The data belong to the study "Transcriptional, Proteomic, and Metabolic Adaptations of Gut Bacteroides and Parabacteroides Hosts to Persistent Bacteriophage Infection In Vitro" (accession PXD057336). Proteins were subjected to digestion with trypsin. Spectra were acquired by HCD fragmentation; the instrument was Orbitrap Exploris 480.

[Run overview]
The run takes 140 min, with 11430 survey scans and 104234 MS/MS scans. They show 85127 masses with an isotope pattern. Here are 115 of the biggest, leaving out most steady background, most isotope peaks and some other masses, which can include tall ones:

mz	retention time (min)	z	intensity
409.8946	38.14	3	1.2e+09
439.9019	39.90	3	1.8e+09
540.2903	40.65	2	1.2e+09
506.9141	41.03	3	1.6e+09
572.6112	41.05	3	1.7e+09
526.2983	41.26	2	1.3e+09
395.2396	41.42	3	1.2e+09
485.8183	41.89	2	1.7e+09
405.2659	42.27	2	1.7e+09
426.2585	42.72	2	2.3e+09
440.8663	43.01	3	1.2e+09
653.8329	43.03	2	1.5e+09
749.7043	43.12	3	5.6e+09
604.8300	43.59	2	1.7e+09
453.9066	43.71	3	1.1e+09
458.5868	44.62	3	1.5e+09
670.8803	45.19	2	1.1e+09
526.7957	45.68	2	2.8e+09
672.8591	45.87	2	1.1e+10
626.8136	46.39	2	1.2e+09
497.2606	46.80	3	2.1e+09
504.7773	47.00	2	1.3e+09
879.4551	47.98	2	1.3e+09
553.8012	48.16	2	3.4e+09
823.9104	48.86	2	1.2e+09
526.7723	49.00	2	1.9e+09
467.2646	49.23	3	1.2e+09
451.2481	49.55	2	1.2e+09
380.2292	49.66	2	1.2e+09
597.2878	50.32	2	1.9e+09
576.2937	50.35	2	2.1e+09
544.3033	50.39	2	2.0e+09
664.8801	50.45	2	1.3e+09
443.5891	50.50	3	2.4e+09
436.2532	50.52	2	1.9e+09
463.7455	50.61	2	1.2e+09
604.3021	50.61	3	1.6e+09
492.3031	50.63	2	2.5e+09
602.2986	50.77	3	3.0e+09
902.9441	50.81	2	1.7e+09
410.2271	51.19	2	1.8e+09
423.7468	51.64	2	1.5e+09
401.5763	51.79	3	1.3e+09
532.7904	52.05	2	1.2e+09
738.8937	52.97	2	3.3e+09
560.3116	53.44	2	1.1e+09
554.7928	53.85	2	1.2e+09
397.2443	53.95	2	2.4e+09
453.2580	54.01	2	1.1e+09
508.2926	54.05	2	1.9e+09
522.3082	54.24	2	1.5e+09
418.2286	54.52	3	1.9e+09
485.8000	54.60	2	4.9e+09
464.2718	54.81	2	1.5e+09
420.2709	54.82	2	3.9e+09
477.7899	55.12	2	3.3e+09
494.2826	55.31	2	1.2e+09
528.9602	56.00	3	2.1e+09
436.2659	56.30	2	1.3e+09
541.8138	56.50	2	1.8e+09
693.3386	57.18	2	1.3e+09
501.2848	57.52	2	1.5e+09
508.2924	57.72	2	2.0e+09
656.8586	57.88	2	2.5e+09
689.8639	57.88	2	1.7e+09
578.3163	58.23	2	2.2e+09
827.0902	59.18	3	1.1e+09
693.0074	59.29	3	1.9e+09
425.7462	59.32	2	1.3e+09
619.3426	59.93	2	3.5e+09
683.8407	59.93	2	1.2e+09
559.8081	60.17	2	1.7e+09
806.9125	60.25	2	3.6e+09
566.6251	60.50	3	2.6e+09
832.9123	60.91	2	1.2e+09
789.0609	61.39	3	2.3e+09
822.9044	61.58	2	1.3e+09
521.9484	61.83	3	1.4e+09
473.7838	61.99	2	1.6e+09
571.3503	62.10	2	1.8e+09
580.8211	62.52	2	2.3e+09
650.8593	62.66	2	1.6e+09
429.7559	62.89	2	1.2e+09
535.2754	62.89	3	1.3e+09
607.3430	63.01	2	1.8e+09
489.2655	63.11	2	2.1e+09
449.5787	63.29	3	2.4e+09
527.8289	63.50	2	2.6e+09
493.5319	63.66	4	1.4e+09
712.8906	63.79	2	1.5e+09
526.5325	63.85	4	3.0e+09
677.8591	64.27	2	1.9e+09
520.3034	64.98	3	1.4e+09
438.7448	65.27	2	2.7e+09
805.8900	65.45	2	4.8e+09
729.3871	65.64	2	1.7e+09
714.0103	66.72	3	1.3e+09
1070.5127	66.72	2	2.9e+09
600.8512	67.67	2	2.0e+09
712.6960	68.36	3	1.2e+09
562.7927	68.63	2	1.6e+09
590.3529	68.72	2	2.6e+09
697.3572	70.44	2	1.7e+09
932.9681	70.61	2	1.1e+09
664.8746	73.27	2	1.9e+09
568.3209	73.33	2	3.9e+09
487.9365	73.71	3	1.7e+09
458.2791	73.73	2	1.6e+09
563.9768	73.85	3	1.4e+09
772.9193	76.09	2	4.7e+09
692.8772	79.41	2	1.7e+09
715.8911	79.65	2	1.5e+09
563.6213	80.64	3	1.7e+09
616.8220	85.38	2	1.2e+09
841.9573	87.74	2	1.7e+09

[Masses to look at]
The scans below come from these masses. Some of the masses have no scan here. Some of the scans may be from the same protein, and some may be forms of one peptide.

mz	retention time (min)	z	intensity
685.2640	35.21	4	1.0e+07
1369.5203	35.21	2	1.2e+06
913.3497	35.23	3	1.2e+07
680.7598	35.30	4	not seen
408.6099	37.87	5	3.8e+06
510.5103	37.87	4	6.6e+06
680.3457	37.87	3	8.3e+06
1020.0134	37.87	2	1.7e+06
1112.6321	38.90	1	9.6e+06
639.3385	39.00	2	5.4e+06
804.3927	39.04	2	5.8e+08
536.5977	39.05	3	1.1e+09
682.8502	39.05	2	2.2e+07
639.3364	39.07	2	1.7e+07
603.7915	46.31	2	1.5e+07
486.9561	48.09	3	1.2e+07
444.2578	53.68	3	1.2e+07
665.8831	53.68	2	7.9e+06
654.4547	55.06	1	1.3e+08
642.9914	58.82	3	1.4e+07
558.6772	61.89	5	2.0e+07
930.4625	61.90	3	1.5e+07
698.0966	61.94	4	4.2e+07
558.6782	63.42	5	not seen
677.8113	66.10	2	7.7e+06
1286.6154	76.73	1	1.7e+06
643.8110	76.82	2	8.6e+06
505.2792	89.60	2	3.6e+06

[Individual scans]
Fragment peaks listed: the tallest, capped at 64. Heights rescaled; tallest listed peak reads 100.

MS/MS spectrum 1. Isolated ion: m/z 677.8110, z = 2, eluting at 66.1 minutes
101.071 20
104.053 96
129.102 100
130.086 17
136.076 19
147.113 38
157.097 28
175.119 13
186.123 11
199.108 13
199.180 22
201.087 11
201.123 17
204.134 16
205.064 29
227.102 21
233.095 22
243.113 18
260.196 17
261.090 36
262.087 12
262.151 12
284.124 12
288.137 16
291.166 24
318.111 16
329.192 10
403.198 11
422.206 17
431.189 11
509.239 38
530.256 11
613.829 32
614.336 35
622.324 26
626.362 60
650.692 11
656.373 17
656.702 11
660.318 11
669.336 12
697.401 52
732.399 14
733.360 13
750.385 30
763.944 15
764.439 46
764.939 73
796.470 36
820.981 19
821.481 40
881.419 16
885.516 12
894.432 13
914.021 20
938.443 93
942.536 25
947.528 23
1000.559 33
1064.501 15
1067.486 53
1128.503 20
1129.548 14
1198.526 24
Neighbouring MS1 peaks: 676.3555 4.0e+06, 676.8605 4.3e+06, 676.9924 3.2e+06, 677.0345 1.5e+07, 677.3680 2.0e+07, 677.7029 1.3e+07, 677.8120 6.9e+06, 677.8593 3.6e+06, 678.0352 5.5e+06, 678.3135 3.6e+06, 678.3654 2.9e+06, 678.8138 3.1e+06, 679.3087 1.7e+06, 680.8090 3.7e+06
Candidate peptides:
- GVMEGMQLSMSGK, 0.99
Fragment matches:
101.071 → imm Q
104.053 → imm M
129.102 → a_2+
130.086 → y_1-NH3+
147.113 → y_1+
157.097 → b_2+
186.123 → y_2-H2O+
204.134 → y_2+
288.137 → b_3+
291.166 → y_3+
318.111 → internal MEG
422.206 → y_4+
509.239 → y_5+
622.324 → y_6+
733.360 → y_7-NH3+
750.385 → y_7+
881.419 → y_8+
938.443 → y_9+
1067.486 → y_10+
1198.526 → y_11+

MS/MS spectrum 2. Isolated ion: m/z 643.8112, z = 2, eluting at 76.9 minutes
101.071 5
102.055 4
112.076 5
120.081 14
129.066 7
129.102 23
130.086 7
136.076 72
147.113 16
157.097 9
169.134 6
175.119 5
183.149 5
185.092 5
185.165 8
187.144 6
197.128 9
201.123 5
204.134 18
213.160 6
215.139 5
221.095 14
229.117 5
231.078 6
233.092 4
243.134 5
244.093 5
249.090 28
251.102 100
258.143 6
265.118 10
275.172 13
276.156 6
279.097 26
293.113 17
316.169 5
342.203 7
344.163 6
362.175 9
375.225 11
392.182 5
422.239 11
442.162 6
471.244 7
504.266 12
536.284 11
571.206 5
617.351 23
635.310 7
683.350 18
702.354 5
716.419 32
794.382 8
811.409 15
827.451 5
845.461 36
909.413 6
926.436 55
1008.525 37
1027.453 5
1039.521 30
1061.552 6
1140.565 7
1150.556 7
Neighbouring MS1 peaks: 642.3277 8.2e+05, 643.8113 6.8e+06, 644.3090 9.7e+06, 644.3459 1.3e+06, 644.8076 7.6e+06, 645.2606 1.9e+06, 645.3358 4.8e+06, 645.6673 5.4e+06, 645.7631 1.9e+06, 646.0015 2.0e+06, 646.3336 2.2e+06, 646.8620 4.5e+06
Candidate peptides:
- DYYEVLEVEK, 0.99
Fragment matches:
102.055 → imm E
129.102 → y_1-H2O+
130.086 → y_1-NH3+
136.076 → imm Y
147.113 → y_1+
185.165 → internal VL-CO
201.123 → internal EV-CO
213.160 → internal VL
215.139 → internal LE-CO
229.117 → internal EV
243.134 → internal LE
251.102 → a_2+
258.143 → y_2-H2O+
265.118 → internal YE-CO
276.156 → y_2+
279.097 → b_2+
293.113 → internal YE
342.203 → internal EVL
375.225 → y_3+
392.182 → internal YEV
442.162 → b_3+
471.244 → internal EVLE
504.266 → y_4+
571.206 → b_4+
617.351 → y_5+
716.419 → y_6+
827.451 → y_7-H2O+
845.461 → y_7+
1008.525 → y_8+
Likely co-fragmented peptide: M[+15.9949]TIDQFNFAGK, charge 2, m/z 644.31; its peaks: y_2+ 204.134, b_2+ 249.090, y_3+ 275.172, b_3+ 362.175, y_4+ 422.239, y_5+ 536.284, y_6+ 683.350, y_7+ 811.409, y_8+ 926.436, y_9+ 1039.521, y_10+ 1140.565

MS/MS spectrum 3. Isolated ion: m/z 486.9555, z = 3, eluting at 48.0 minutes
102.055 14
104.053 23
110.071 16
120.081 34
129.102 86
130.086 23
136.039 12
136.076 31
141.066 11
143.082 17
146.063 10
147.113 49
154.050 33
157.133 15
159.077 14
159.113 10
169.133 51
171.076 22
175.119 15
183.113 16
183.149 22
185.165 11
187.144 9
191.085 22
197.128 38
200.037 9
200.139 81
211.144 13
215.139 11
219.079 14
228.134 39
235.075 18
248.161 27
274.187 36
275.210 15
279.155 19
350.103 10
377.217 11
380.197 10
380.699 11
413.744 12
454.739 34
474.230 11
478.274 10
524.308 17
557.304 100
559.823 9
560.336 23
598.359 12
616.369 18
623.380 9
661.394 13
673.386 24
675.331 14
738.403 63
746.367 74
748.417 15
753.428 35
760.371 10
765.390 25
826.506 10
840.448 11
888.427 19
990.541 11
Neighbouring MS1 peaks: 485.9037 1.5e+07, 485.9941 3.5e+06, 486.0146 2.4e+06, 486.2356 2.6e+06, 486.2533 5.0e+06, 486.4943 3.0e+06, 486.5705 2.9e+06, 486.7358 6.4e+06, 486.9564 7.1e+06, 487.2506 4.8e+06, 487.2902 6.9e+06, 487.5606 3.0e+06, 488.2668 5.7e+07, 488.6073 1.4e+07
Candidate peptides:
- LNLKEISTGVEKK, 0.99
Fragment matches:
102.055 → imm E
129.102 → y_1-H2O+
130.086 → y_1-NH3+
147.113 → y_1+
200.139 → a_2+
228.134 → b_2+
275.210 → y_2+
559.823 → y_10++
560.336 → y_5+
598.359 → b_5+
616.369 → y_11++
661.394 → y_6+
673.386 → y_12++
748.417 → y_7+
990.541 → y_9+
Likely co-fragmented peptide: SM[+15.9949]DVYITK, charge 2, m/z 486.73; its peaks: b_2+ 235.075, y_2+ 248.161, b_3+ 350.103, y_4+ 524.308, y_5+ 623.380, y_6+ 738.403

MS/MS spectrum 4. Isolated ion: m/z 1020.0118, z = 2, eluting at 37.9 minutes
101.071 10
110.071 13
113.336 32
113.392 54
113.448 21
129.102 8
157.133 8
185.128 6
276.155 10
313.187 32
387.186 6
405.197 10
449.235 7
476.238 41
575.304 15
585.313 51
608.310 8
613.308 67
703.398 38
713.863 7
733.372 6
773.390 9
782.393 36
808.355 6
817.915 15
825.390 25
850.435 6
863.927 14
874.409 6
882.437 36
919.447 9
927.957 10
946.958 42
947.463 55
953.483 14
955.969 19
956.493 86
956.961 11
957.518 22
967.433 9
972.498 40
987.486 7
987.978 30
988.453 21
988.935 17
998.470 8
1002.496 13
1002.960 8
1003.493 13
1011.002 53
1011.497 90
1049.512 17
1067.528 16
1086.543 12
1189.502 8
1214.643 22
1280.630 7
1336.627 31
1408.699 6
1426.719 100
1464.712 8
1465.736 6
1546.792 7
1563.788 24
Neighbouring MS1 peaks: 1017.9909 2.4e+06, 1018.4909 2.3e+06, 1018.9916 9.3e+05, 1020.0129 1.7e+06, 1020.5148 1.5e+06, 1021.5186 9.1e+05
Candidate peptides:
- AIQYHPDKNPGDKVAEEK, 0.99
Fragment matches:
101.071 → imm Q
110.071 → imm H
129.102 → y_1-H2O+
157.133 → a_2+
185.128 → b_2+
276.155 → y_2+
313.187 → b_3+
387.186 → y_3-H2O+
405.197 → y_3+
476.238 → y_4+
575.304 → y_5+
585.313 → a_5+
613.308 → b_5+
703.398 → y_6+
713.863 → y_13++
773.390 → b_14-H2O++
782.393 → b_14++
808.355 → b_7-NH3+
817.915 → b_15++
825.390 → b_7+
863.927 → y_15++
882.437 → b_16++
919.447 → y_16-NH3++
927.957 → y_16++
946.958 → b_17++
947.463 → b_17++ isotope
953.483 → b_8+
972.498 → y_9+
1011.002 → precursor-H2O++
1011.497 → precursor-NH3++
1049.512 → b_9-H2O+
1067.528 → b_9+
1086.543 → y_10+
1214.643 → y_11+
1336.627 → b_12+
1408.699 → y_13-H2O+
1426.719 → y_13+
1464.712 → b_13+
1563.788 → b_14+

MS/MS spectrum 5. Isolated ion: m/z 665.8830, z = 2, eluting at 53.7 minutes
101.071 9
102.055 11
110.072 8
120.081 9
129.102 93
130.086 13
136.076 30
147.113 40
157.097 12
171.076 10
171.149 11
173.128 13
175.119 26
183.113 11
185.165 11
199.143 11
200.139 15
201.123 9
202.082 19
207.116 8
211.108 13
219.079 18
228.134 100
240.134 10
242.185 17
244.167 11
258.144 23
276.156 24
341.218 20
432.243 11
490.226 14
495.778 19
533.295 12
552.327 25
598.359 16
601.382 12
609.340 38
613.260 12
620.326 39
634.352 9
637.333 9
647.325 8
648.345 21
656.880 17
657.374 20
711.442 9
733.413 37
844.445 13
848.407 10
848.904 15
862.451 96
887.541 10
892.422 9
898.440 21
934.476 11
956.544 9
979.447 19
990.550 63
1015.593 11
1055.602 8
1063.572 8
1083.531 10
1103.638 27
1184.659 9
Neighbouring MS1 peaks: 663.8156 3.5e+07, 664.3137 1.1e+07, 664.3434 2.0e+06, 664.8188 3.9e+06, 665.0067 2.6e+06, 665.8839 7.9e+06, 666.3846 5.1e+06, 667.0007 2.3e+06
Relative to scan 3, this peptide measures about 128.09 Da lighter. Recurring here: that scan's b_2+, b_5+ and y_1+. Shifted by that mass, divided by the ion's charge: that scan's y_5+ to 432.243 (y_4+ here), y_6+ to 533.295 (y_5+ here), y_7+ to 620.326 (y_6+ here), y_9+ to 862.451 (y_8+ here), y_10++ to 495.778 (y_9++ here).
Candidate peptides:
- LNLKEISTGVEK, 0.99
Fragment matches:
102.055 → imm E
129.102 → y_1-H2O+
130.086 → y_1-NH3+
147.113 → y_1+
157.097 → internal GV
173.128 → internal IS-CO
183.113 → internal IS-H2O
200.139 → a_2+
201.123 → internal IS
211.108 → b_2-NH3+
228.134 → b_2+
242.185 → internal LK
258.144 → y_2-H2O+
276.156 → y_2+
341.218 → b_3+
432.243 → y_4+
495.778 → y_9++
533.295 → y_5+
552.327 → y_10++
598.359 → b_5+
609.340 → y_11++
620.326 → y_6+
656.880 → precursor-H2O++
657.374 → precursor-NH3++
711.442 → b_6+
733.413 → y_7+
844.445 → y_8-H2O+
862.451 → y_8+
956.544 → b_9+
990.550 → y_9+
1055.602 → b_10+
1103.638 → y_10+
1184.659 → b_11+

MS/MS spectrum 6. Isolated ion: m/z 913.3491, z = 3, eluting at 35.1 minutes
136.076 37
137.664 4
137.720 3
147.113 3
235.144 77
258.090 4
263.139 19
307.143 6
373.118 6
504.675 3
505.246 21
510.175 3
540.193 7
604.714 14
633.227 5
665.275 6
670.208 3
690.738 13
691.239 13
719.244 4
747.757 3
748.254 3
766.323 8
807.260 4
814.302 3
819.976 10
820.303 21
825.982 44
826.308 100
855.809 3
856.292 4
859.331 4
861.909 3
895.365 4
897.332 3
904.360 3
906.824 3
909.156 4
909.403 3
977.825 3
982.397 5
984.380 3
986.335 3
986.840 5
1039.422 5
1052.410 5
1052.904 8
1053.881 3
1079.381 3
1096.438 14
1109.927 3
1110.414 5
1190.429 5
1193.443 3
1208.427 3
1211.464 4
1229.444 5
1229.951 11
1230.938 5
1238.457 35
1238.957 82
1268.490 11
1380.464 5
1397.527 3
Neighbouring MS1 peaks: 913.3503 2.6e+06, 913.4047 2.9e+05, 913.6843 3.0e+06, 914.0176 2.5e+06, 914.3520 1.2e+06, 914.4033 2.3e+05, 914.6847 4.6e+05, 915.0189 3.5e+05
Candidate peptides:
- YVPC[+57.0215]DHC[+57.0215]HGSGAEGDGGSETC[+57.0215]PTC[+57.0215]K, 0.99
Fragment matches:
136.076 → imm Y
147.113 → y_1+
235.144 → a_2+
258.090 → internal PC[+57.0215]
263.139 → b_2+
307.143 → y_2+
373.118 → internal PC[+57.0215]D
505.246 → y_4+
510.175 → internal PC[+57.0215]DH
665.275 → y_5+
670.208 → internal PC[+57.0215]DHC[+57.0215]
766.323 → y_6+
895.365 → y_7+
982.397 → y_8+
1039.422 → y_9+
1052.410 → y_20++
1052.904 → y_20++ isotope
1096.438 → y_10+
1109.927 → y_21++
1193.443 → y_11-H2O+
1211.464 → y_11+
1229.444 → y_23-H2O++
1229.951 → y_23-NH3++
1238.457 → y_23++
1238.957 → y_23++ isotope
1268.490 → y_12+
1397.527 → y_13+

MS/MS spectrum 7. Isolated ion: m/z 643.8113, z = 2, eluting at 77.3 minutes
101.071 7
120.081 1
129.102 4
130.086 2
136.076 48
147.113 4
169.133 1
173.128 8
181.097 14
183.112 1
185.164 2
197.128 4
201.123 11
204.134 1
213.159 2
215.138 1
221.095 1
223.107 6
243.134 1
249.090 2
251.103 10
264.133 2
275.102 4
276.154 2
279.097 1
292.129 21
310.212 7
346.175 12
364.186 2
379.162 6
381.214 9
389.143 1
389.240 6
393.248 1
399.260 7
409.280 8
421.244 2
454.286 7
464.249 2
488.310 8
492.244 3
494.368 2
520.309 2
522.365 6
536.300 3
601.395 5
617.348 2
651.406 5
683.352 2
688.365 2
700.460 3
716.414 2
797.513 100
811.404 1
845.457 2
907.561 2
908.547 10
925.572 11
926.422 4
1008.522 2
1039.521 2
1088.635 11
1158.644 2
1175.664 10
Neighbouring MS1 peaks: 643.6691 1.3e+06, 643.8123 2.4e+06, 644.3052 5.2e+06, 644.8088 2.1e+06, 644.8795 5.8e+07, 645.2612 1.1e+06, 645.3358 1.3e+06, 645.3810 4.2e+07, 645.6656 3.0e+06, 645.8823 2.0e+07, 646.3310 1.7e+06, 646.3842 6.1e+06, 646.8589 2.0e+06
The same precursor as scan 2 and at about the same time. The peaks in common include scan 2's b_2+, y_1+, y_2+, y_5+, y_6+, y_7+ and y_8+.
Candidate peptides:
- DYYEVLEVEK, 0.98
Fragment matches:
129.102 → y_1-H2O+
130.086 → y_1-NH3+
136.076 → imm Y
147.113 → y_1+
251.103 → a_2+
276.154 → y_2+
279.097 → b_2+
617.348 → y_5+
716.414 → y_6+
845.457 → y_7+
1008.522 → y_8+

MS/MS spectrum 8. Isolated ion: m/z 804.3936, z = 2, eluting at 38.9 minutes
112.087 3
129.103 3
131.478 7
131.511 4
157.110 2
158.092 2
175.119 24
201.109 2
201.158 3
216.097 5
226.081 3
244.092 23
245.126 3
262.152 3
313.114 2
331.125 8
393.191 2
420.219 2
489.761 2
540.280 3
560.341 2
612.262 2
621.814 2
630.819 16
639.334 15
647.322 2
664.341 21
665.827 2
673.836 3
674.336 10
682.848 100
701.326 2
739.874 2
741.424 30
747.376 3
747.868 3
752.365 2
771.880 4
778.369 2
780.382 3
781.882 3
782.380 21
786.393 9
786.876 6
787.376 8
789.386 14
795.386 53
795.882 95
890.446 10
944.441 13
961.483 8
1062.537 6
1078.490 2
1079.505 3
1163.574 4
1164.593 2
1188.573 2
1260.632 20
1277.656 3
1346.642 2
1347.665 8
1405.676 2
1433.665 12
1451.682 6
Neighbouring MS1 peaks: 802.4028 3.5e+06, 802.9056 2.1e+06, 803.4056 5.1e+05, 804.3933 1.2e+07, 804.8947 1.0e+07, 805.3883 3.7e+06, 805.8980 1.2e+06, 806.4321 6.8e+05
Candidate peptides:
- NESPTTASRPFSASR, 0.99
Fragment matches:
112.087 → imm R-NH3
157.110 → y_1-H2O+
158.092 → y_1-NH3+
175.119 → y_1+
216.097 → a_2+
226.081 → b_2-H2O+
244.092 → b_2+
245.126 → y_2-NH3+
262.152 → y_2+
313.114 → b_3-H2O+
331.125 → b_3+
420.219 → y_4+
489.761 → y_9++
540.280 → y_10++
612.262 → b_6-H2O+
630.819 → y_12-NH3++
639.334 → y_12++
647.322 → y_6-NH3+
664.341 → y_6+
673.836 → y_13-H2O++
674.336 → y_13-NH3++
682.848 → y_13++
747.376 → y_14++
795.386 → precursor-H2O++
795.882 → precursor-NH3++
890.446 → y_8-NH3+
944.441 → b_9+
961.483 → y_9-NH3+
1062.537 → y_10-NH3+
1163.574 → y_11-NH3+
1188.573 → b_11+
1260.632 → y_12-NH3+
1277.656 → y_12+
1346.642 → b_13+
1347.665 → y_13-NH3+
1405.676 → a_14+
1433.665 → b_14+

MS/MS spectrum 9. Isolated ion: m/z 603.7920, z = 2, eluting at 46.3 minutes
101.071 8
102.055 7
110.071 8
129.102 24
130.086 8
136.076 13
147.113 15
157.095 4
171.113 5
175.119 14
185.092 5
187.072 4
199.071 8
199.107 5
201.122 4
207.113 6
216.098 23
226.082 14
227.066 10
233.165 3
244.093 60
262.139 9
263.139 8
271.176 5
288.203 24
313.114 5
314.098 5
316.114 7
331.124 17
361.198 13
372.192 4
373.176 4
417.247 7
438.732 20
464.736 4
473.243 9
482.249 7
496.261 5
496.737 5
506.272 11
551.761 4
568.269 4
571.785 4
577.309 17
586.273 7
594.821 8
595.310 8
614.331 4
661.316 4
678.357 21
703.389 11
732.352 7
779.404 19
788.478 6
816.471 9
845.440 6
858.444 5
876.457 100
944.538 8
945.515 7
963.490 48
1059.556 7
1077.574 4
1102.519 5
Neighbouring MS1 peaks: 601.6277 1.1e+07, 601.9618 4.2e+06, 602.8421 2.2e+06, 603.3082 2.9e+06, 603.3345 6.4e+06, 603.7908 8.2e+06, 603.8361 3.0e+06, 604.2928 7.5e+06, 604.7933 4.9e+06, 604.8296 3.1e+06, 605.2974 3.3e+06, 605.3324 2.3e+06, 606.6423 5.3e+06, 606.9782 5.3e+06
Compared with scan 8, the neutral mass is about 401.20 Da lighter. Shared peaks include scan 8's b_2+ and b_3+. Moved by the same mass, divided by the ion's charge: scan 8's y_6+ to 263.139 (y_2+ here), y_12+ to 876.457 (y_8+ here), y_12++ to 438.732 (y_8++ here), y_13++ to 482.249 (y_9++ here).
Candidate peptides:
- NESPTTASRPF, 0.99
Fragment matches:
102.055 → imm E
157.095 → internal SP-CO
171.113 → internal PT-CO
185.092 → internal SP
199.107 → internal PT
216.098 → a_2+
226.082 → b_2-H2O+
227.066 → b_2-NH3+
244.093 → b_2+
263.139 → y_2+
313.114 → b_3-H2O+
314.098 → b_3-NH3+
331.124 → b_3+
438.732 → y_8++
473.243 → y_9-H2O++
482.249 → y_9++
506.272 → y_4+
577.309 → y_5+
678.357 → y_6+
779.404 → y_7+
858.444 → y_8-H2O+
876.457 → y_8+
963.490 → y_9+

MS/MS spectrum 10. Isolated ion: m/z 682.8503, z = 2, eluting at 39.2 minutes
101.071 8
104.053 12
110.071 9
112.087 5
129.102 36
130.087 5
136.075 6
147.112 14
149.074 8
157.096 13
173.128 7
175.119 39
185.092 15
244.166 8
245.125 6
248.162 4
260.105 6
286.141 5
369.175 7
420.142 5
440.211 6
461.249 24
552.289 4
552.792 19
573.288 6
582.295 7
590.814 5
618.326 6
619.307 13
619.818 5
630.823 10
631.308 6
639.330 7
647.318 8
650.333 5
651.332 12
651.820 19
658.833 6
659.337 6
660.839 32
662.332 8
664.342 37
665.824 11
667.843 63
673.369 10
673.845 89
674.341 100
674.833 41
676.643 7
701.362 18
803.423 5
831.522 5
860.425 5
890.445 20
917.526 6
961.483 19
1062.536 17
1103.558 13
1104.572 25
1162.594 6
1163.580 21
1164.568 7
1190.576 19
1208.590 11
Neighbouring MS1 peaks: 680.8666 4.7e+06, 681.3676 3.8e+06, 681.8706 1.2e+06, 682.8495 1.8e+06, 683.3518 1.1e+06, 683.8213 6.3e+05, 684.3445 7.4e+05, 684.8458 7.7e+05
Relative to scan 8, this peptide measures about 243.09 Da lighter. The two peak together, so the shorter may have broken off the longer in the ion source. Recurring here: that scan's y_1+, y_6+ and y_12++. Moved by the same mass: scan 8's b_9+ to 701.362 (b_7+ here), b_13+ to 1103.558 (b_11+ here), b_14+ to 1190.576 (b_12+ here).
Candidate peptides:
- SPTTASRPFSASR, 0.99
Fragment matches:
112.087 → imm R-NH3
157.096 → a_2+
175.119 → y_1+
185.092 → b_2+
245.125 → y_2-NH3+
286.141 → b_3+
369.175 → b_4-H2O+
440.211 → b_5-H2O+
582.295 → y_11-NH3++
590.814 → y_11++
630.823 → y_12-NH3++
639.330 → y_12++
647.318 → y_6-NH3+
664.342 → y_6+
673.845 → precursor-H2O++
674.341 → precursor-NH3++
701.362 → b_7+
803.423 → y_7-NH3+
890.445 → y_8-NH3+
961.483 → y_9-NH3+
1062.536 → y_10-NH3+
1103.558 → b_11+
1162.594 → y_11-H2O+
1163.580 → y_11-NH3+
1190.576 → b_12+

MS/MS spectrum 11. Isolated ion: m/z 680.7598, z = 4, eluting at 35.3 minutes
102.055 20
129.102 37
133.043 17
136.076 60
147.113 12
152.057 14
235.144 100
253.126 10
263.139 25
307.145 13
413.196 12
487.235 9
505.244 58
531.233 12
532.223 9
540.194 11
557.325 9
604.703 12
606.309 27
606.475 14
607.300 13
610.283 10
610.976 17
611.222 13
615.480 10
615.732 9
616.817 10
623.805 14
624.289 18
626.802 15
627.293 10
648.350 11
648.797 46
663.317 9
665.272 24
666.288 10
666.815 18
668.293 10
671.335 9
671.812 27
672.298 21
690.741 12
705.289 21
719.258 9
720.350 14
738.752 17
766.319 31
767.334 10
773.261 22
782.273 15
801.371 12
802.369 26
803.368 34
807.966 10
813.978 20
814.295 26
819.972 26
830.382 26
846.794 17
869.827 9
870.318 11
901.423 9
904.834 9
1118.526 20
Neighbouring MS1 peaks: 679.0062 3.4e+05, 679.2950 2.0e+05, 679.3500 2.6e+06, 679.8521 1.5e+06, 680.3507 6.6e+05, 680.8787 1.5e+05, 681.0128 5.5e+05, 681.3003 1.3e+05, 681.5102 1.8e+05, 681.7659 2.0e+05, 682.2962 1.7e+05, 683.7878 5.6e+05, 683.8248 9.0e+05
Candidate peptides:
- YVPC[+57.0215]D[-18.0106]HC[+57.0215]HGSGAEGDGGSETC[+57.0215]PTC[+57.0215]K, 0.10
- YVPC[+57.0215]DHC[+57.0215]HGSGAEGD[-18.0106]GGSETC[+57.0215]PTC[+57.0215]K, 0.10
- YVPC[+57.0215]DHC[+57.0215]HGS[-18.0106]GAEGDGGSETC[+57.0215]PTC[+57.0215]K, 0.05
- YVPC[+57.0215]DHC[+57.0215]HGSGAE[-18.0106]GDGGSETC[+57.0215]PTC[+57.0215]K, 0.05
The peaks do not settle the modification site.
Fragment matches for the first candidate:
102.055 → imm E
129.102 → y_1-H2O+
133.043 → imm C(cam)
136.076 → imm Y
147.113 → y_1+
235.144 → a_2+
253.126 → y_4++
263.139 → b_2+
307.145 → y_2+
487.235 → y_4-H2O+
505.244 → y_4+
665.272 → y_5+
766.319 → y_6+
819.972 → y_23+++
869.827 → b_17++

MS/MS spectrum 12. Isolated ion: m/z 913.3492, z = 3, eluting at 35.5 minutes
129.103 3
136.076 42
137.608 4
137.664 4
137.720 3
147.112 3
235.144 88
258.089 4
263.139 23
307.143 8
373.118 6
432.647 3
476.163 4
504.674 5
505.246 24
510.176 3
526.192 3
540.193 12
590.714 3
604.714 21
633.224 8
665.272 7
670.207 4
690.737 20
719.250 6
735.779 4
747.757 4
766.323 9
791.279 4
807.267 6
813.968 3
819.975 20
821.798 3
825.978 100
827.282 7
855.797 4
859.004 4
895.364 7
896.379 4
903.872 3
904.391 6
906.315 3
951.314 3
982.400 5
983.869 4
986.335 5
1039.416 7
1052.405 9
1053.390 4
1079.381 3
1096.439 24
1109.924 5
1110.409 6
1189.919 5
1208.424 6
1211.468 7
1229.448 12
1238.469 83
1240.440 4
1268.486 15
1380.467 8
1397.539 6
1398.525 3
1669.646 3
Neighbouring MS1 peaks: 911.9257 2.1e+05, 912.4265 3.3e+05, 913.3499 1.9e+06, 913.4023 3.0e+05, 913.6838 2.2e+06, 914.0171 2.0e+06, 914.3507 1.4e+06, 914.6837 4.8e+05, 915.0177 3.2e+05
Same precursor as scan 6 and at about the same time. Shared peaks include scan 6's y_9+, y_10+, y_11+, y_12+, y_13+, y_20++, y_21++ and y_23++.
Candidate peptides:
- YVPC[+57.0215]DHC[+57.0215]HGSGAEGDGGSETC[+57.0215]PTC[+57.0215]K, 0.99
Fragment matches:
129.103 → y_1-H2O+
136.076 → imm Y
147.112 → y_1+
235.144 → a_2+
258.089 → internal PC[+57.0215]
263.139 → b_2+
307.143 → y_2+
373.118 → internal PC[+57.0215]D
505.246 → y_4+
510.176 → internal PC[+57.0215]DH
526.192 → b_8-H2O++
665.272 → y_5+
670.207 → internal PC[+57.0215]DHC[+57.0215]
735.779 → b_13++
766.323 → y_6+
807.267 → internal PC[+57.0215]DHC[+57.0215]H
821.798 → b_15++
895.364 → y_7+
982.400 → y_8+
983.869 → y_19++
1039.416 → y_9+
1052.405 → y_20++
1096.439 → y_10+
1109.924 → y_21++
1189.919 → y_22++
1211.468 → y_11+
1229.448 → y_23-H2O++
1238.469 → y_23++
1268.486 → y_12+
1397.539 → y_13+
1669.646 → y_17+

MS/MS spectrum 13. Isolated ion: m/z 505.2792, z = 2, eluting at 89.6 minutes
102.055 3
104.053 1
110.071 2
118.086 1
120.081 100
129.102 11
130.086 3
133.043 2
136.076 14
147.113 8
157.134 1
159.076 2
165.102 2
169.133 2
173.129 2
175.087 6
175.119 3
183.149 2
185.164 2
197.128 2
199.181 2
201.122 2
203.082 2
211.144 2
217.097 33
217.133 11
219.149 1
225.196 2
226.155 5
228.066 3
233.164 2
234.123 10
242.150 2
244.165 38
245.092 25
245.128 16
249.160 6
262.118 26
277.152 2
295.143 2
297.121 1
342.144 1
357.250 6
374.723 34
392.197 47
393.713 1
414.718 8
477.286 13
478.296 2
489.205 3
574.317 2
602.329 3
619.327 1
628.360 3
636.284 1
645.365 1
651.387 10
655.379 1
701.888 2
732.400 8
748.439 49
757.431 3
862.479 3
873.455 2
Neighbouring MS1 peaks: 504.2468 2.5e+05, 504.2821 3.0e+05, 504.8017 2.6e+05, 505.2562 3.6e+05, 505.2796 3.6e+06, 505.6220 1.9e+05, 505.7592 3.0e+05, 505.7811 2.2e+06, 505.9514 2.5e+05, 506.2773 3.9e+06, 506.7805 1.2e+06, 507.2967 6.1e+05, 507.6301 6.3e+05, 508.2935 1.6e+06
Candidate peptides:
- FNPFFIPK, 0.99
Fragment matches:
120.081 → imm F
129.102 → y_1-H2O+
130.086 → y_1-NH3+
147.113 → y_1+
183.149 → internal IP-CO
211.144 → internal IP
217.133 → internal PF-CO
226.155 → y_2-H2O+
234.123 → a_2+
244.165 → y_2+
245.092 → b_2-NH3+
245.128 → internal PF
262.118 → b_2+
295.143 → internal FF
342.144 → b_3-NH3+
357.250 → y_3+
374.723 → y_6++
392.197 → internal PFF
602.329 → internal PFFIP
636.284 → b_5-NH3+
651.387 → y_5+
748.439 → y_6+
862.479 → y_7+

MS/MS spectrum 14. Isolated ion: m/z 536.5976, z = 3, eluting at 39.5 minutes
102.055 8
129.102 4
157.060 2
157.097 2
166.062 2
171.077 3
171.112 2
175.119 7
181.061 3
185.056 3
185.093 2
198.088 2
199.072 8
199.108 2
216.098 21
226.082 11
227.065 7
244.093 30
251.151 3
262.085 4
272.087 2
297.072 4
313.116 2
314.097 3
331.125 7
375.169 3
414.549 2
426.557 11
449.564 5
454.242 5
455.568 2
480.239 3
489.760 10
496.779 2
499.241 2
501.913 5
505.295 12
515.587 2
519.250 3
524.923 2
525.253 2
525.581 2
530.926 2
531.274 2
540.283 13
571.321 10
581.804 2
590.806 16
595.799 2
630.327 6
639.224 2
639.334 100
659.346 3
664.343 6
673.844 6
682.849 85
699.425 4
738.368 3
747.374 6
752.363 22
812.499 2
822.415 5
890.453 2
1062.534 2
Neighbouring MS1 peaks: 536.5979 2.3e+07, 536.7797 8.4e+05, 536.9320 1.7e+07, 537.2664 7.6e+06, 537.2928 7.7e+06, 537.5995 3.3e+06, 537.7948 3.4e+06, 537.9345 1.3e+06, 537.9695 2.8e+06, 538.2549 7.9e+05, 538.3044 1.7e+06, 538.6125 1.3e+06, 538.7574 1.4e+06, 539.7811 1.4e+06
The same neutral mass as scan 8, in a different charge state. Shared peaks include that scan's b_3+, y_1+, y_6+, y_9++, y_10++, y_12++, y_13++ and y_14++.
Candidate peptides:
- NESPTTASRPFSASR, 0.99
Fragment matches:
102.055 → imm E
157.097 → internal SP-CO
171.112 → internal PT-CO
175.119 → y_1+
185.093 → internal SP
199.108 → internal PT
216.098 → a_2+
226.082 → b_2-H2O+
227.065 → b_2-NH3+
244.093 → b_2+
313.116 → b_3-H2O+
314.097 → b_3-NH3+
331.125 → b_3+
426.557 → y_12+++
454.242 → y_8++
455.568 → y_13+++
489.760 → y_9++
530.926 → precursor-NH3+++
531.274 → y_10-H2O++
540.283 → y_10++
581.804 → y_11-H2O++
590.806 → y_11++
630.327 → y_12-H2O++
639.334 → y_12++
664.343 → y_6+
673.844 → y_13-H2O++
682.849 → y_13++
738.368 → y_14-H2O++
747.374 → y_14++
890.453 → y_8-NH3+
1062.534 → y_10-NH3+

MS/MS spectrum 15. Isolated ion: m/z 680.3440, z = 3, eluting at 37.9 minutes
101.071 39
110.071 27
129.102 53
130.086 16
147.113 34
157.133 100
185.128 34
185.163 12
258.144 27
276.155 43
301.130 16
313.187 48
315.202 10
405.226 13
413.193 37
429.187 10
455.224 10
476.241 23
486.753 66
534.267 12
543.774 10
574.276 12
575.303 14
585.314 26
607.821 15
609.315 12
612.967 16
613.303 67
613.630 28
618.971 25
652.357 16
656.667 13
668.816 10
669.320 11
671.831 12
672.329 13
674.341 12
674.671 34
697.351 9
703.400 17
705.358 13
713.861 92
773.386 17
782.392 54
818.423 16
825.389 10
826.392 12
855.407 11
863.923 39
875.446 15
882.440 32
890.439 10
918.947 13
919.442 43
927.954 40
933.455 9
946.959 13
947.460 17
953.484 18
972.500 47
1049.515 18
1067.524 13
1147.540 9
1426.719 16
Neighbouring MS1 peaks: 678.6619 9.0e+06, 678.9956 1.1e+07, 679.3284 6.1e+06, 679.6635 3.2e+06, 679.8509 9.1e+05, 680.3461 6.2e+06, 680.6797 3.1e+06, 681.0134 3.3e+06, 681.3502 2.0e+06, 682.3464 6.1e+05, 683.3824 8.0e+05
Same neutral mass as scan 4, in a different charge state and at about the same time. Shared peaks include scan 4's y_2+, y_5+, y_6+, y_9+, y_13+, y_13++, y_15++ and y_16++.
Candidate peptides:
- AIQYHPDKNPGDKVAEEK, 0.99
Fragment matches:
101.071 → imm Q
110.071 → imm H
129.102 → y_1-H2O+
130.086 → y_1-NH3+
147.113 → y_1+
157.133 → a_2+
185.128 → b_2+
258.144 → y_2-H2O+
276.155 → y_2+
301.130 → internal YH
313.187 → b_3+
413.193 → b_7++
429.187 → internal QYH
455.224 → internal PDKN
486.753 → y_9++
534.267 → b_9++
543.774 → y_10++
574.276 → b_10-NH3++
575.303 → y_5+
585.314 → a_5+
607.821 → y_11++
613.303 → b_5+
618.971 → y_16+++
656.667 → y_17+++
668.816 → b_12++
669.320 → b_12++ isotope
674.341 → precursor-H2O+++
674.671 → precursor-NH3+++
703.400 → y_6+
713.861 → y_13++
773.386 → b_14-H2O++
782.392 → b_14++
818.423 → y_7+
825.389 → b_7+
855.407 → y_15-NH3++
863.923 → y_15++
875.446 → y_8+
882.440 → b_16++
918.947 → y_16-H2O++
919.442 → y_16-NH3++
927.954 → y_16++
946.959 → b_17++
947.460 → b_17++ isotope
953.484 → b_8+
972.500 → y_9+
1049.515 → b_9-H2O+
1067.524 → b_9+
1426.719 → y_13+

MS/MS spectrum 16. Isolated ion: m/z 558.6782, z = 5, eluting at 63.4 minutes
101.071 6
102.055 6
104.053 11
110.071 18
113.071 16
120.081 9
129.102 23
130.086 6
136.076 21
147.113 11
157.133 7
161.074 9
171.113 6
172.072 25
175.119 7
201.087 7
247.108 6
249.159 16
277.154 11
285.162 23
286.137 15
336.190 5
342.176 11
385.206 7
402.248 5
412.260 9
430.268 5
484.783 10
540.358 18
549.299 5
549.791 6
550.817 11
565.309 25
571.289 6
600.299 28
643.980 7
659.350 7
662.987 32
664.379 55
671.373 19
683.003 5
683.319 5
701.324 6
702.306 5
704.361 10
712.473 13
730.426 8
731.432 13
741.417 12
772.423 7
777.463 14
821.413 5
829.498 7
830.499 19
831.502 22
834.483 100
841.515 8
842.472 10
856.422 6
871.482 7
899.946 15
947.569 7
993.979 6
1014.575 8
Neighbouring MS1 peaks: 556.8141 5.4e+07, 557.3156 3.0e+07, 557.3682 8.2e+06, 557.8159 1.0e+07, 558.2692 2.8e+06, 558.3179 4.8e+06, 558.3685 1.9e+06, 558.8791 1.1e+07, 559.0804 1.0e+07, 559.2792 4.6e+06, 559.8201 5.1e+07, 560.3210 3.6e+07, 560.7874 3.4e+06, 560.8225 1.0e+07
Candidate peptides:
- IYAEVAGVGMSADAHHLTASHPEGLGAK, 0.90
Fragment matches:
102.055 → imm E
104.053 → imm M
110.071 → imm H
129.102 → y_1-H2O+
130.086 → y_1-NH3+
136.076 → imm Y
147.113 → y_1+
249.159 → a_2+
277.154 → b_2+
336.190 → y_7++
571.289 → y_17+++
600.299 → y_18+++
643.980 → y_19+++
659.350 → y_13++
662.987 → y_20+++
671.373 → y_7+
704.361 → b_7+
856.422 → y_17++
899.946 → y_18++
993.979 → y_20++

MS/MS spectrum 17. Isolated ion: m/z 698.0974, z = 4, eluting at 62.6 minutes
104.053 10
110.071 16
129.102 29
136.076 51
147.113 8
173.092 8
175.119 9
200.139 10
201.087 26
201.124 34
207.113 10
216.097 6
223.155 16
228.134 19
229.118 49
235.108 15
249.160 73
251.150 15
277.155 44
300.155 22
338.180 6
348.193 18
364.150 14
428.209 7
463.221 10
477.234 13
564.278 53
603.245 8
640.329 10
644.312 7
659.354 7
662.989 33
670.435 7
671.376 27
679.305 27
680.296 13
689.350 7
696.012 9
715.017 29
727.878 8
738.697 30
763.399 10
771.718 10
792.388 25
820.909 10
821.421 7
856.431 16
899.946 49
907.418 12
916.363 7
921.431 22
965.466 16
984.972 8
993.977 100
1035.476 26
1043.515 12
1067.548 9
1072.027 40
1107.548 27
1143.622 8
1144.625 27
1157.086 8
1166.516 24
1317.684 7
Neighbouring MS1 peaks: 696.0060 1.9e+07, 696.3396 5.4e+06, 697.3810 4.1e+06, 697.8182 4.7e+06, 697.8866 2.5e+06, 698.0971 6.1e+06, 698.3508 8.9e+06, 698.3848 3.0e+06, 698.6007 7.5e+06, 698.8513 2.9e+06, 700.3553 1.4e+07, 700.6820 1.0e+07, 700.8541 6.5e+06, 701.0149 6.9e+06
The same neutral mass as scan 16, in a different charge state. The peaks in common include scan 16's b_2+, y_1+, y_7+, y_13++, y_17++, y_18++, y_20++ and y_20+++.
Candidate peptides:
- IYAEVAGVGMSADAHHLTASHPEGLGAK, 0.99
Fragment matches:
104.053 → imm M
110.071 → imm H
129.102 → y_1-H2O+
136.076 → imm Y
147.113 → y_1+
173.092 → internal TA
200.139 → y_2-H2O+
201.087 → internal AE
201.124 → y_2-NH3+
207.113 → internal YA-CO
223.155 → internal HL-CO
228.134 → internal VAG
235.108 → internal YA
249.160 → a_2+
251.150 → internal HL
277.155 → b_2+
300.155 → internal AEV
348.193 → b_3+
364.150 → internal YAE
463.221 → internal YAEV
477.234 → b_4+
659.354 → y_13++
662.989 → y_20+++
671.376 → y_7+
696.012 → y_21+++
715.017 → y_22+++
727.878 → y_14++
738.697 → y_23+++
763.399 → y_15++
771.718 → y_24+++
820.909 → y_16++
856.431 → y_17++
899.946 → y_18++
965.466 → y_19++
984.972 → y_20-H2O++
993.977 → y_20++
1043.515 → y_21++
1067.548 → y_11+
1072.027 → y_22++
1107.548 → y_23++
1157.086 → y_24++
1317.684 → y_13+
Likely co-fragmented peptide: VEMNELDPEYR, charge 2, m/z 697.82; its peaks: y_1+ 175.119, b_2+ 229.118, y_2+ 338.180, y_4+ 564.278, b_5+ 603.245, y_5+ 679.305, y_6+ 792.388, y_7+ 921.431, y_8+ 1035.476, y_9+ 1166.516

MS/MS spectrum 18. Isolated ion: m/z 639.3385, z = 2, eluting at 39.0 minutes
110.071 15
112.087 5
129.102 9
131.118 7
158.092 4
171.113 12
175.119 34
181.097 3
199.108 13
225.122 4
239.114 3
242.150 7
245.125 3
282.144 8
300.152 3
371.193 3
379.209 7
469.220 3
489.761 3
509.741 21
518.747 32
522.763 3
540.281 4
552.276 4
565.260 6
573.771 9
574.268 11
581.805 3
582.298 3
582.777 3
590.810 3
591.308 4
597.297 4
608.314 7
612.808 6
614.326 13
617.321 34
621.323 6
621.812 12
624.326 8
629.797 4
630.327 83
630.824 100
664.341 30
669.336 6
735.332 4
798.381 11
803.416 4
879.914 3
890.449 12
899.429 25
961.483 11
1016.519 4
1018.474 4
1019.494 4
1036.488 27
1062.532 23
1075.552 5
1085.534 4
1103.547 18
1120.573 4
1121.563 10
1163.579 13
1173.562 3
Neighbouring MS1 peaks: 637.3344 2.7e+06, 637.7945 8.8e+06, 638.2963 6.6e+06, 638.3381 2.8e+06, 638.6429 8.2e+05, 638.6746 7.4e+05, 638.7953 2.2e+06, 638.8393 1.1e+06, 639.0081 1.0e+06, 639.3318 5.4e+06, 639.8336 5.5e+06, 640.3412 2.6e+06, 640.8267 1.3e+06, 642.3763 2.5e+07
Compared with scan 10, this peptide measures about 87.02 Da lighter. Recurring here: scan 10's y_1+, y_6+ and y_11++. Moved by the same mass: scan 10's b_7+ to 614.326 (b_6+ here), b_11+ to 1016.519 (b_10+ here), b_12+ to 1103.547 (b_11+ here).
Candidate peptides:
- PTTASRPFSASR, 0.90
Fragment matches:
112.087 → imm R-NH3
158.092 → y_1-NH3+
171.113 → a_2+
175.119 → y_1+
181.097 → b_2-H2O+
199.108 → b_2+
245.125 → y_2-NH3+
282.144 → b_3-H2O+
300.152 → b_3+
371.193 → b_4+
489.761 → y_9++
540.281 → y_10++
552.276 → b_11++
581.805 → y_11-H2O++
582.298 → y_11-NH3++
590.810 → y_11++
591.308 → y_11++ isotope
597.297 → b_6-NH3+
614.326 → b_6+
630.327 → precursor-H2O++
630.824 → precursor-NH3++
664.341 → y_6+
803.416 → y_7-NH3+
890.449 → y_8-NH3+
961.483 → y_9-NH3+
1016.519 → b_10+
1062.532 → y_10-NH3+
1075.552 → a_11+
1085.534 → b_11-H2O+
1103.547 → b_11+
1163.579 → y_11-NH3+

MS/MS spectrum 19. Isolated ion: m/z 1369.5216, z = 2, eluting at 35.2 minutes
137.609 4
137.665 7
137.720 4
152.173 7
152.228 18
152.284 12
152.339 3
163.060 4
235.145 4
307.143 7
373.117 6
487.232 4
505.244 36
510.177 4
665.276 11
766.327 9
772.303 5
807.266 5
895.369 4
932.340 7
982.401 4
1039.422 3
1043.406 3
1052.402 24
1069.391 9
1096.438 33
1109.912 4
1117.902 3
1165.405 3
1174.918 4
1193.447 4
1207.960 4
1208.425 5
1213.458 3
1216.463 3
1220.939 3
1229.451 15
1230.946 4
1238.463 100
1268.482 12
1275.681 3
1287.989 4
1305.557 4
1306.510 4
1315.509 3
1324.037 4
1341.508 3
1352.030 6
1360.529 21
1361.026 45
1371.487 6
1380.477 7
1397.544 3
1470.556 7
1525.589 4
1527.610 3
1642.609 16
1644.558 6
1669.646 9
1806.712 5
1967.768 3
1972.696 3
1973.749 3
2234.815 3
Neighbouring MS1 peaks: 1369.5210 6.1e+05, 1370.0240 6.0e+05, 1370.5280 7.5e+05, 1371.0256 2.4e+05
Same neutral mass as scan 12, at another charge and at about the same time. Recurring here: scan 12's y_9+, y_10+, y_12+, y_13+, y_17+, y_20++, y_21++ and y_23++.
Candidate peptides:
- YVPC[+57.0215]DHC[+57.0215]HGSGAEGDGGSETC[+57.0215]PTC[+57.0215]K, 0.99
Fragment matches:
235.145 → a_2+
307.143 → y_2+
373.117 → internal PC[+57.0215]D
487.232 → y_4-H2O+
505.244 → y_4+
510.177 → internal PC[+57.0215]DH
665.276 → y_5+
766.327 → y_6+
772.303 → b_6+
807.266 → internal PC[+57.0215]DHC[+57.0215]H
895.369 → y_7+
932.340 → b_7+
982.401 → y_8+
1039.422 → y_9+
1043.406 → y_20-H2O++
1052.402 → y_20++
1069.391 → b_8+
1096.438 → y_10+
1109.912 → y_21++
1193.447 → y_11-H2O+
1213.458 → b_10+
1216.463 → b_23++
1229.451 → y_23-H2O++
1238.463 → y_23++
1268.482 → y_12+
1287.989 → y_24++
1341.508 → b_12+
1360.529 → precursor-H2O++
1361.026 → precursor-NH3++
1397.544 → y_13+
1470.556 → b_13+
1525.589 → y_15+
1642.609 → b_15+
1669.646 → y_17+
1806.712 → y_18+
1972.696 → b_19+

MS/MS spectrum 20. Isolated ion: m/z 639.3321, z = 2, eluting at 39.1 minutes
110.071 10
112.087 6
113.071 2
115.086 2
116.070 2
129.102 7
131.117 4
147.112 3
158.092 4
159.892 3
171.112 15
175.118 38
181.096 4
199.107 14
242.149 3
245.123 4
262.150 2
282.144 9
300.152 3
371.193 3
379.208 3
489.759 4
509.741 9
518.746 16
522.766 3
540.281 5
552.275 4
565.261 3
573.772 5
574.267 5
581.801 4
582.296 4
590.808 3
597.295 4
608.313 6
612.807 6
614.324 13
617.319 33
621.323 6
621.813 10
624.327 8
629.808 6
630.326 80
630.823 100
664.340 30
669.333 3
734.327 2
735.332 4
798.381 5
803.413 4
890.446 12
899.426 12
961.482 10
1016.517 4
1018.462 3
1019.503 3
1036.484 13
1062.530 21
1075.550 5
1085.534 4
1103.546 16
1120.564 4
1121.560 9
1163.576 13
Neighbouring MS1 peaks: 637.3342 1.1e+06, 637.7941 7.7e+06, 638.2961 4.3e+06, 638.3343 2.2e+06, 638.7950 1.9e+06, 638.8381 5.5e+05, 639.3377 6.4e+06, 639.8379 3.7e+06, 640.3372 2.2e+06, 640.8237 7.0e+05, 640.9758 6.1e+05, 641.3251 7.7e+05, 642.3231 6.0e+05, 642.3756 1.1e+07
Same precursor as scan 18 and at about the same time. Recurring here: that scan's b_10+, b_11+, b_11++, y_1+, y_6+, y_9++, y_10++ and y_11++.
Candidate peptides:
- PTTASRPFSASR, 0.99
Fragment matches:
112.087 → imm R-NH3
158.092 → y_1-NH3+
171.112 → a_2+
175.118 → y_1+
181.096 → b_2-H2O+
199.107 → b_2+
245.123 → y_2-NH3+
262.150 → y_2+
282.144 → b_3-H2O+
300.152 → b_3+
371.193 → b_4+
489.759 → y_9++
540.281 → y_10++
552.275 → b_11++
581.801 → y_11-H2O++
582.296 → y_11-NH3++
590.808 → y_11++
597.295 → b_6-NH3+
614.324 → b_6+
630.326 → precursor-H2O++
630.823 → precursor-NH3++
664.340 → y_6+
803.413 → y_7-NH3+
890.446 → y_8-NH3+
961.482 → y_9-NH3+
1016.517 → b_10+
1062.530 → y_10-NH3+
1075.550 → a_11+
1085.534 → b_11-H2O+
1103.546 → b_11+
1163.576 → y_11-NH3+

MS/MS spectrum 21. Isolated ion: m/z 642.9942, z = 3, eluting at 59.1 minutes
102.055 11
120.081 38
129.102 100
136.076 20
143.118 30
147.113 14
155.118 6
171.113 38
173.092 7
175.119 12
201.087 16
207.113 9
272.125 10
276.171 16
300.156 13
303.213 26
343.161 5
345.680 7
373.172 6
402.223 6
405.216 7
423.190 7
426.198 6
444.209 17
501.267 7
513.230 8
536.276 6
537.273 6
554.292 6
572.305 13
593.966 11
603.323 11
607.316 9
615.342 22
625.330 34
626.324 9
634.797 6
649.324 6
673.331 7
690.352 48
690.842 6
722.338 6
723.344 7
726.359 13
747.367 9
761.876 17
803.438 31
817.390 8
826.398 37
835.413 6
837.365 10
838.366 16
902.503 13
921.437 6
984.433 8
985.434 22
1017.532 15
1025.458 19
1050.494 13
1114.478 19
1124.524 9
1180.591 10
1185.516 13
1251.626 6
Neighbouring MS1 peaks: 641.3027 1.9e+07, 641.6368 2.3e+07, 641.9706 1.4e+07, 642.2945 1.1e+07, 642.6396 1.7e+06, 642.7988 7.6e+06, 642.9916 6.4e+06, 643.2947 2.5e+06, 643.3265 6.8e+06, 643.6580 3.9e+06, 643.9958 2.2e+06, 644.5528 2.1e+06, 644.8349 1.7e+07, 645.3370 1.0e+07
Candidate peptides:
- FKEAAEAYDVLSNADKR, 0.90
Fragment matches:
102.055 → imm E
120.081 → imm F
136.076 → imm Y
173.092 → internal EA-CO
175.119 → y_1+
201.087 → internal EA
272.125 → internal EAA
276.171 → b_2+
303.213 → y_2+
343.161 → internal AAEA
345.680 → y_6++
402.223 → y_7++
405.216 → b_3+
513.230 → b_9++
593.966 → y_16+++
603.323 → y_5+
626.324 → y_11++
673.331 → y_6-NH3+
690.352 → y_6+
690.842 → y_12++
726.359 → y_13++
747.367 → b_7+
761.876 → y_14++
803.438 → y_7+
817.390 → y_15-H2O++
826.398 → y_15++
902.503 → y_8+
1017.532 → y_9+
1025.458 → b_9+
1124.524 → b_10+
1180.591 → y_10+
1251.626 → y_11+
Likely co-fragmented peptide: VAEFDDALM[+15.9949]EK, charge 2, m/z 642.29; its peaks: y_1+ 147.113, b_2+ 171.113, b_3+ 300.156, y_3+ 423.190, y_4+ 536.276, y_5+ 607.316, y_6+ 722.338, y_7+ 837.365, y_8+ 984.433

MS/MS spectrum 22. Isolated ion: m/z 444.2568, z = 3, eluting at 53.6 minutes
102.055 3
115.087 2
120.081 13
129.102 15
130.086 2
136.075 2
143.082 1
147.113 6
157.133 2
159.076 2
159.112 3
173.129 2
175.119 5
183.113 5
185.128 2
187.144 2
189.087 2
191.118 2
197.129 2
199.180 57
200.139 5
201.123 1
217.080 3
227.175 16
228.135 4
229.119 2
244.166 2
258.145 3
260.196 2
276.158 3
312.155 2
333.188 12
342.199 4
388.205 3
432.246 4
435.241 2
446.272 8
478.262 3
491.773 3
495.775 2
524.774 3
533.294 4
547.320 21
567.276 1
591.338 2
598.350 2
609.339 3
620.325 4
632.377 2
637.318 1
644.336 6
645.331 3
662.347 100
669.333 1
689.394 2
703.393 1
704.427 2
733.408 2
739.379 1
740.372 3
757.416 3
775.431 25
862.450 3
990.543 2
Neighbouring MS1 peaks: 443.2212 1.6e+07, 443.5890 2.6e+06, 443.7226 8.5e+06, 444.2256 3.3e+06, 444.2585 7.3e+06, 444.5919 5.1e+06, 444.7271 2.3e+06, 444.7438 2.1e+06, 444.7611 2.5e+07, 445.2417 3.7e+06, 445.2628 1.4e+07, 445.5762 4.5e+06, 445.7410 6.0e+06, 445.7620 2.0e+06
Same neutral mass as scan 5, at another charge and at about the same time. Recurring here: that scan's y_4+, y_5+, y_6+, y_7+, y_8+, y_9+, y_9++ and y_11++.
Candidate peptides:
- LNLKEISTGVEK, 0.90
Fragment matches:
102.055 → imm E
129.102 → y_1-H2O+
130.086 → y_1-NH3+
147.113 → y_1+
200.139 → a_2+
228.135 → b_2+
258.145 → y_2-H2O+
276.158 → y_2+
432.246 → y_4+
495.775 → y_9++
533.294 → y_5+
598.350 → b_5+
609.339 → y_11++
620.325 → y_6+
733.408 → y_7+
862.450 → y_8+
990.543 → y_9+

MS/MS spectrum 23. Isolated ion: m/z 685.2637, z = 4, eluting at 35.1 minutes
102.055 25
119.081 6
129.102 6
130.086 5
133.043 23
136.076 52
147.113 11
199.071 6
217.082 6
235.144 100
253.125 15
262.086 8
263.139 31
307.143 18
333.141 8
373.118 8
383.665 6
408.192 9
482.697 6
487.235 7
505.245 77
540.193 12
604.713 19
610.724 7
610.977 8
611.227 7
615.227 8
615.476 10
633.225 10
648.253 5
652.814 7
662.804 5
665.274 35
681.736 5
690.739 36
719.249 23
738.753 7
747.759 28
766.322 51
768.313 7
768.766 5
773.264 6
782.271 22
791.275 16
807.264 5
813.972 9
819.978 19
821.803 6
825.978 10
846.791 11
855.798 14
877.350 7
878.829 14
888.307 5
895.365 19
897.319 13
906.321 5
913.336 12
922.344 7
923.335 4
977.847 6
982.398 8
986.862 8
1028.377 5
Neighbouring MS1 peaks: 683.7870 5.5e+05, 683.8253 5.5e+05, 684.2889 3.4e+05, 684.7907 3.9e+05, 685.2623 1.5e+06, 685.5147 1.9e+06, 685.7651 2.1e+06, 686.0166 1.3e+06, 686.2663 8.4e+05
The same neutral mass as scan 12, at another charge and at about the same time. The peaks in common include scan 12's b_15++, y_1+, y_2+, y_4+, y_5+, y_6+, y_7+ and y_8+.
Candidate peptides:
- YVPC[+57.0215]DHC[+57.0215]HGSGAEGDGGSETC[+57.0215]PTC[+57.0215]K, 0.90
Fragment matches:
102.055 → imm E
129.102 → y_1-H2O+
130.086 → y_1-NH3+
133.043 → imm C(cam)
136.076 → imm Y
147.113 → y_1+
199.071 → internal SE-H2O
217.082 → internal SE
235.144 → a_2+
253.125 → y_4++
262.086 → internal TC[+57.0215]
263.139 → b_2+
307.143 → y_2+
333.141 → y_5++
373.118 → internal PC[+57.0215]D
383.665 → y_6++
408.192 → y_3+
482.697 → y_8-H2O++
487.235 → y_4-H2O+
505.245 → y_4+
615.227 → b_18+++
648.253 → y_5-NH3+
665.274 → y_5+
766.322 → y_6+
807.264 → internal PC[+57.0215]DHC[+57.0215]H
821.803 → b_15++
825.978 → y_23+++
877.350 → y_7-H2O+
878.829 → b_17++
895.365 → y_7+
913.336 → b_18-H2O++
922.344 → b_18++
982.398 → y_8+
986.862 → b_19++
1028.377 → b_20-H2O++

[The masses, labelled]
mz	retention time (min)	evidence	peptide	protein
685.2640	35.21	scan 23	YVPC[+57.0215]DHC[+57.0215]HGSGAEGDGGSETC[+57.0215]PTC[+57.0215]K	dnaJ
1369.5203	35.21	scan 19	YVPC[+57.0215]DHC[+57.0215]HGSGAEGDGGSETC[+57.0215]PTC[+57.0215]K	dnaJ
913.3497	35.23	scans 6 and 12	YVPC[+57.0215]DHC[+57.0215]HGSGAEGDGGSETC[+57.0215]PTC[+57.0215]K	dnaJ
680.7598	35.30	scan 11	YVPC[+57.0215]D[-18.0106]HC[+57.0215]HGSGAEGDGGSETC[+57.0215]PTC[+57.0215]K (only a guess)	dnaJ, if the peptide is right
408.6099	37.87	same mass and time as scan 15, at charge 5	AIQYHPDKNPGDKVAEEK	dnaJ
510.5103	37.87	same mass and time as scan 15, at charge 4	AIQYHPDKNPGDKVAEEK	dnaJ
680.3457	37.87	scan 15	AIQYHPDKNPGDKVAEEK	dnaJ
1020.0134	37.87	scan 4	AIQYHPDKNPGDKVAEEK	dnaJ
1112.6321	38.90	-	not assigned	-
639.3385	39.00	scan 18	PTTASRPFSASR	fabF
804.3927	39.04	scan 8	NESPTTASRPFSASR	fabF
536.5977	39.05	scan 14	NESPTTASRPFSASR	fabF
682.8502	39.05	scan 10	SPTTASRPFSASR	fabF
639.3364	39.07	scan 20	PTTASRPFSASR	fabF
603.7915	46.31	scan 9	NESPTTASRPF	fabF
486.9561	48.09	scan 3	LNLKEISTGVEKK	dnaJ
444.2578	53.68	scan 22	LNLKEISTGVEK	dnaJ
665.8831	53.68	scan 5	LNLKEISTGVEK	dnaJ
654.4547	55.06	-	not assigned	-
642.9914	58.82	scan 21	FKEAAEAYDVLSNADKR	dnaJ
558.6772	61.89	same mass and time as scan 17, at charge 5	IYAEVAGVGMSADAHHLTASHPEGLGAK	fabF
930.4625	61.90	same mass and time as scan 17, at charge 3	IYAEVAGVGMSADAHHLTASHPEGLGAK	fabF
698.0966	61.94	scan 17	IYAEVAGVGMSADAHHLTASHPEGLGAK	fabF
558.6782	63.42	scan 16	IYAEVAGVGMSADAHHLTASHPEGLGAK	fabF
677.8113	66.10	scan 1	GVMEGMQLSMSGK	a variant or close relative of dnaJ
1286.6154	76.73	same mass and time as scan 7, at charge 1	DYYEVLEVEK	dnaJ
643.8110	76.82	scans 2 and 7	DYYEVLEVEK	dnaJ
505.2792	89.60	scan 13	FNPFFIPK	fabF

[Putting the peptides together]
- Scans 1, 2, 3, 4, 5, 6, 7, 12, 15, 19, 21, 22 and 23: 7 peptides of Chaperone protein DnaJ (dnaJ, A0A412XUR8, Bacteroides intestinalis) or of its close relatives. Scan 11 may belong here too.
- Scans 8, 9, 10, 13, 14, 16, 17, 18 and 20: 6 peptides of 3-oxoacyl-[acyl-carrier-protein] synthase 2 (fabF, A0A3E4KRX8, Bacteroides intestinalis). These scans cover residues 133-140, 216-230 and 257-284 of its 421 residues.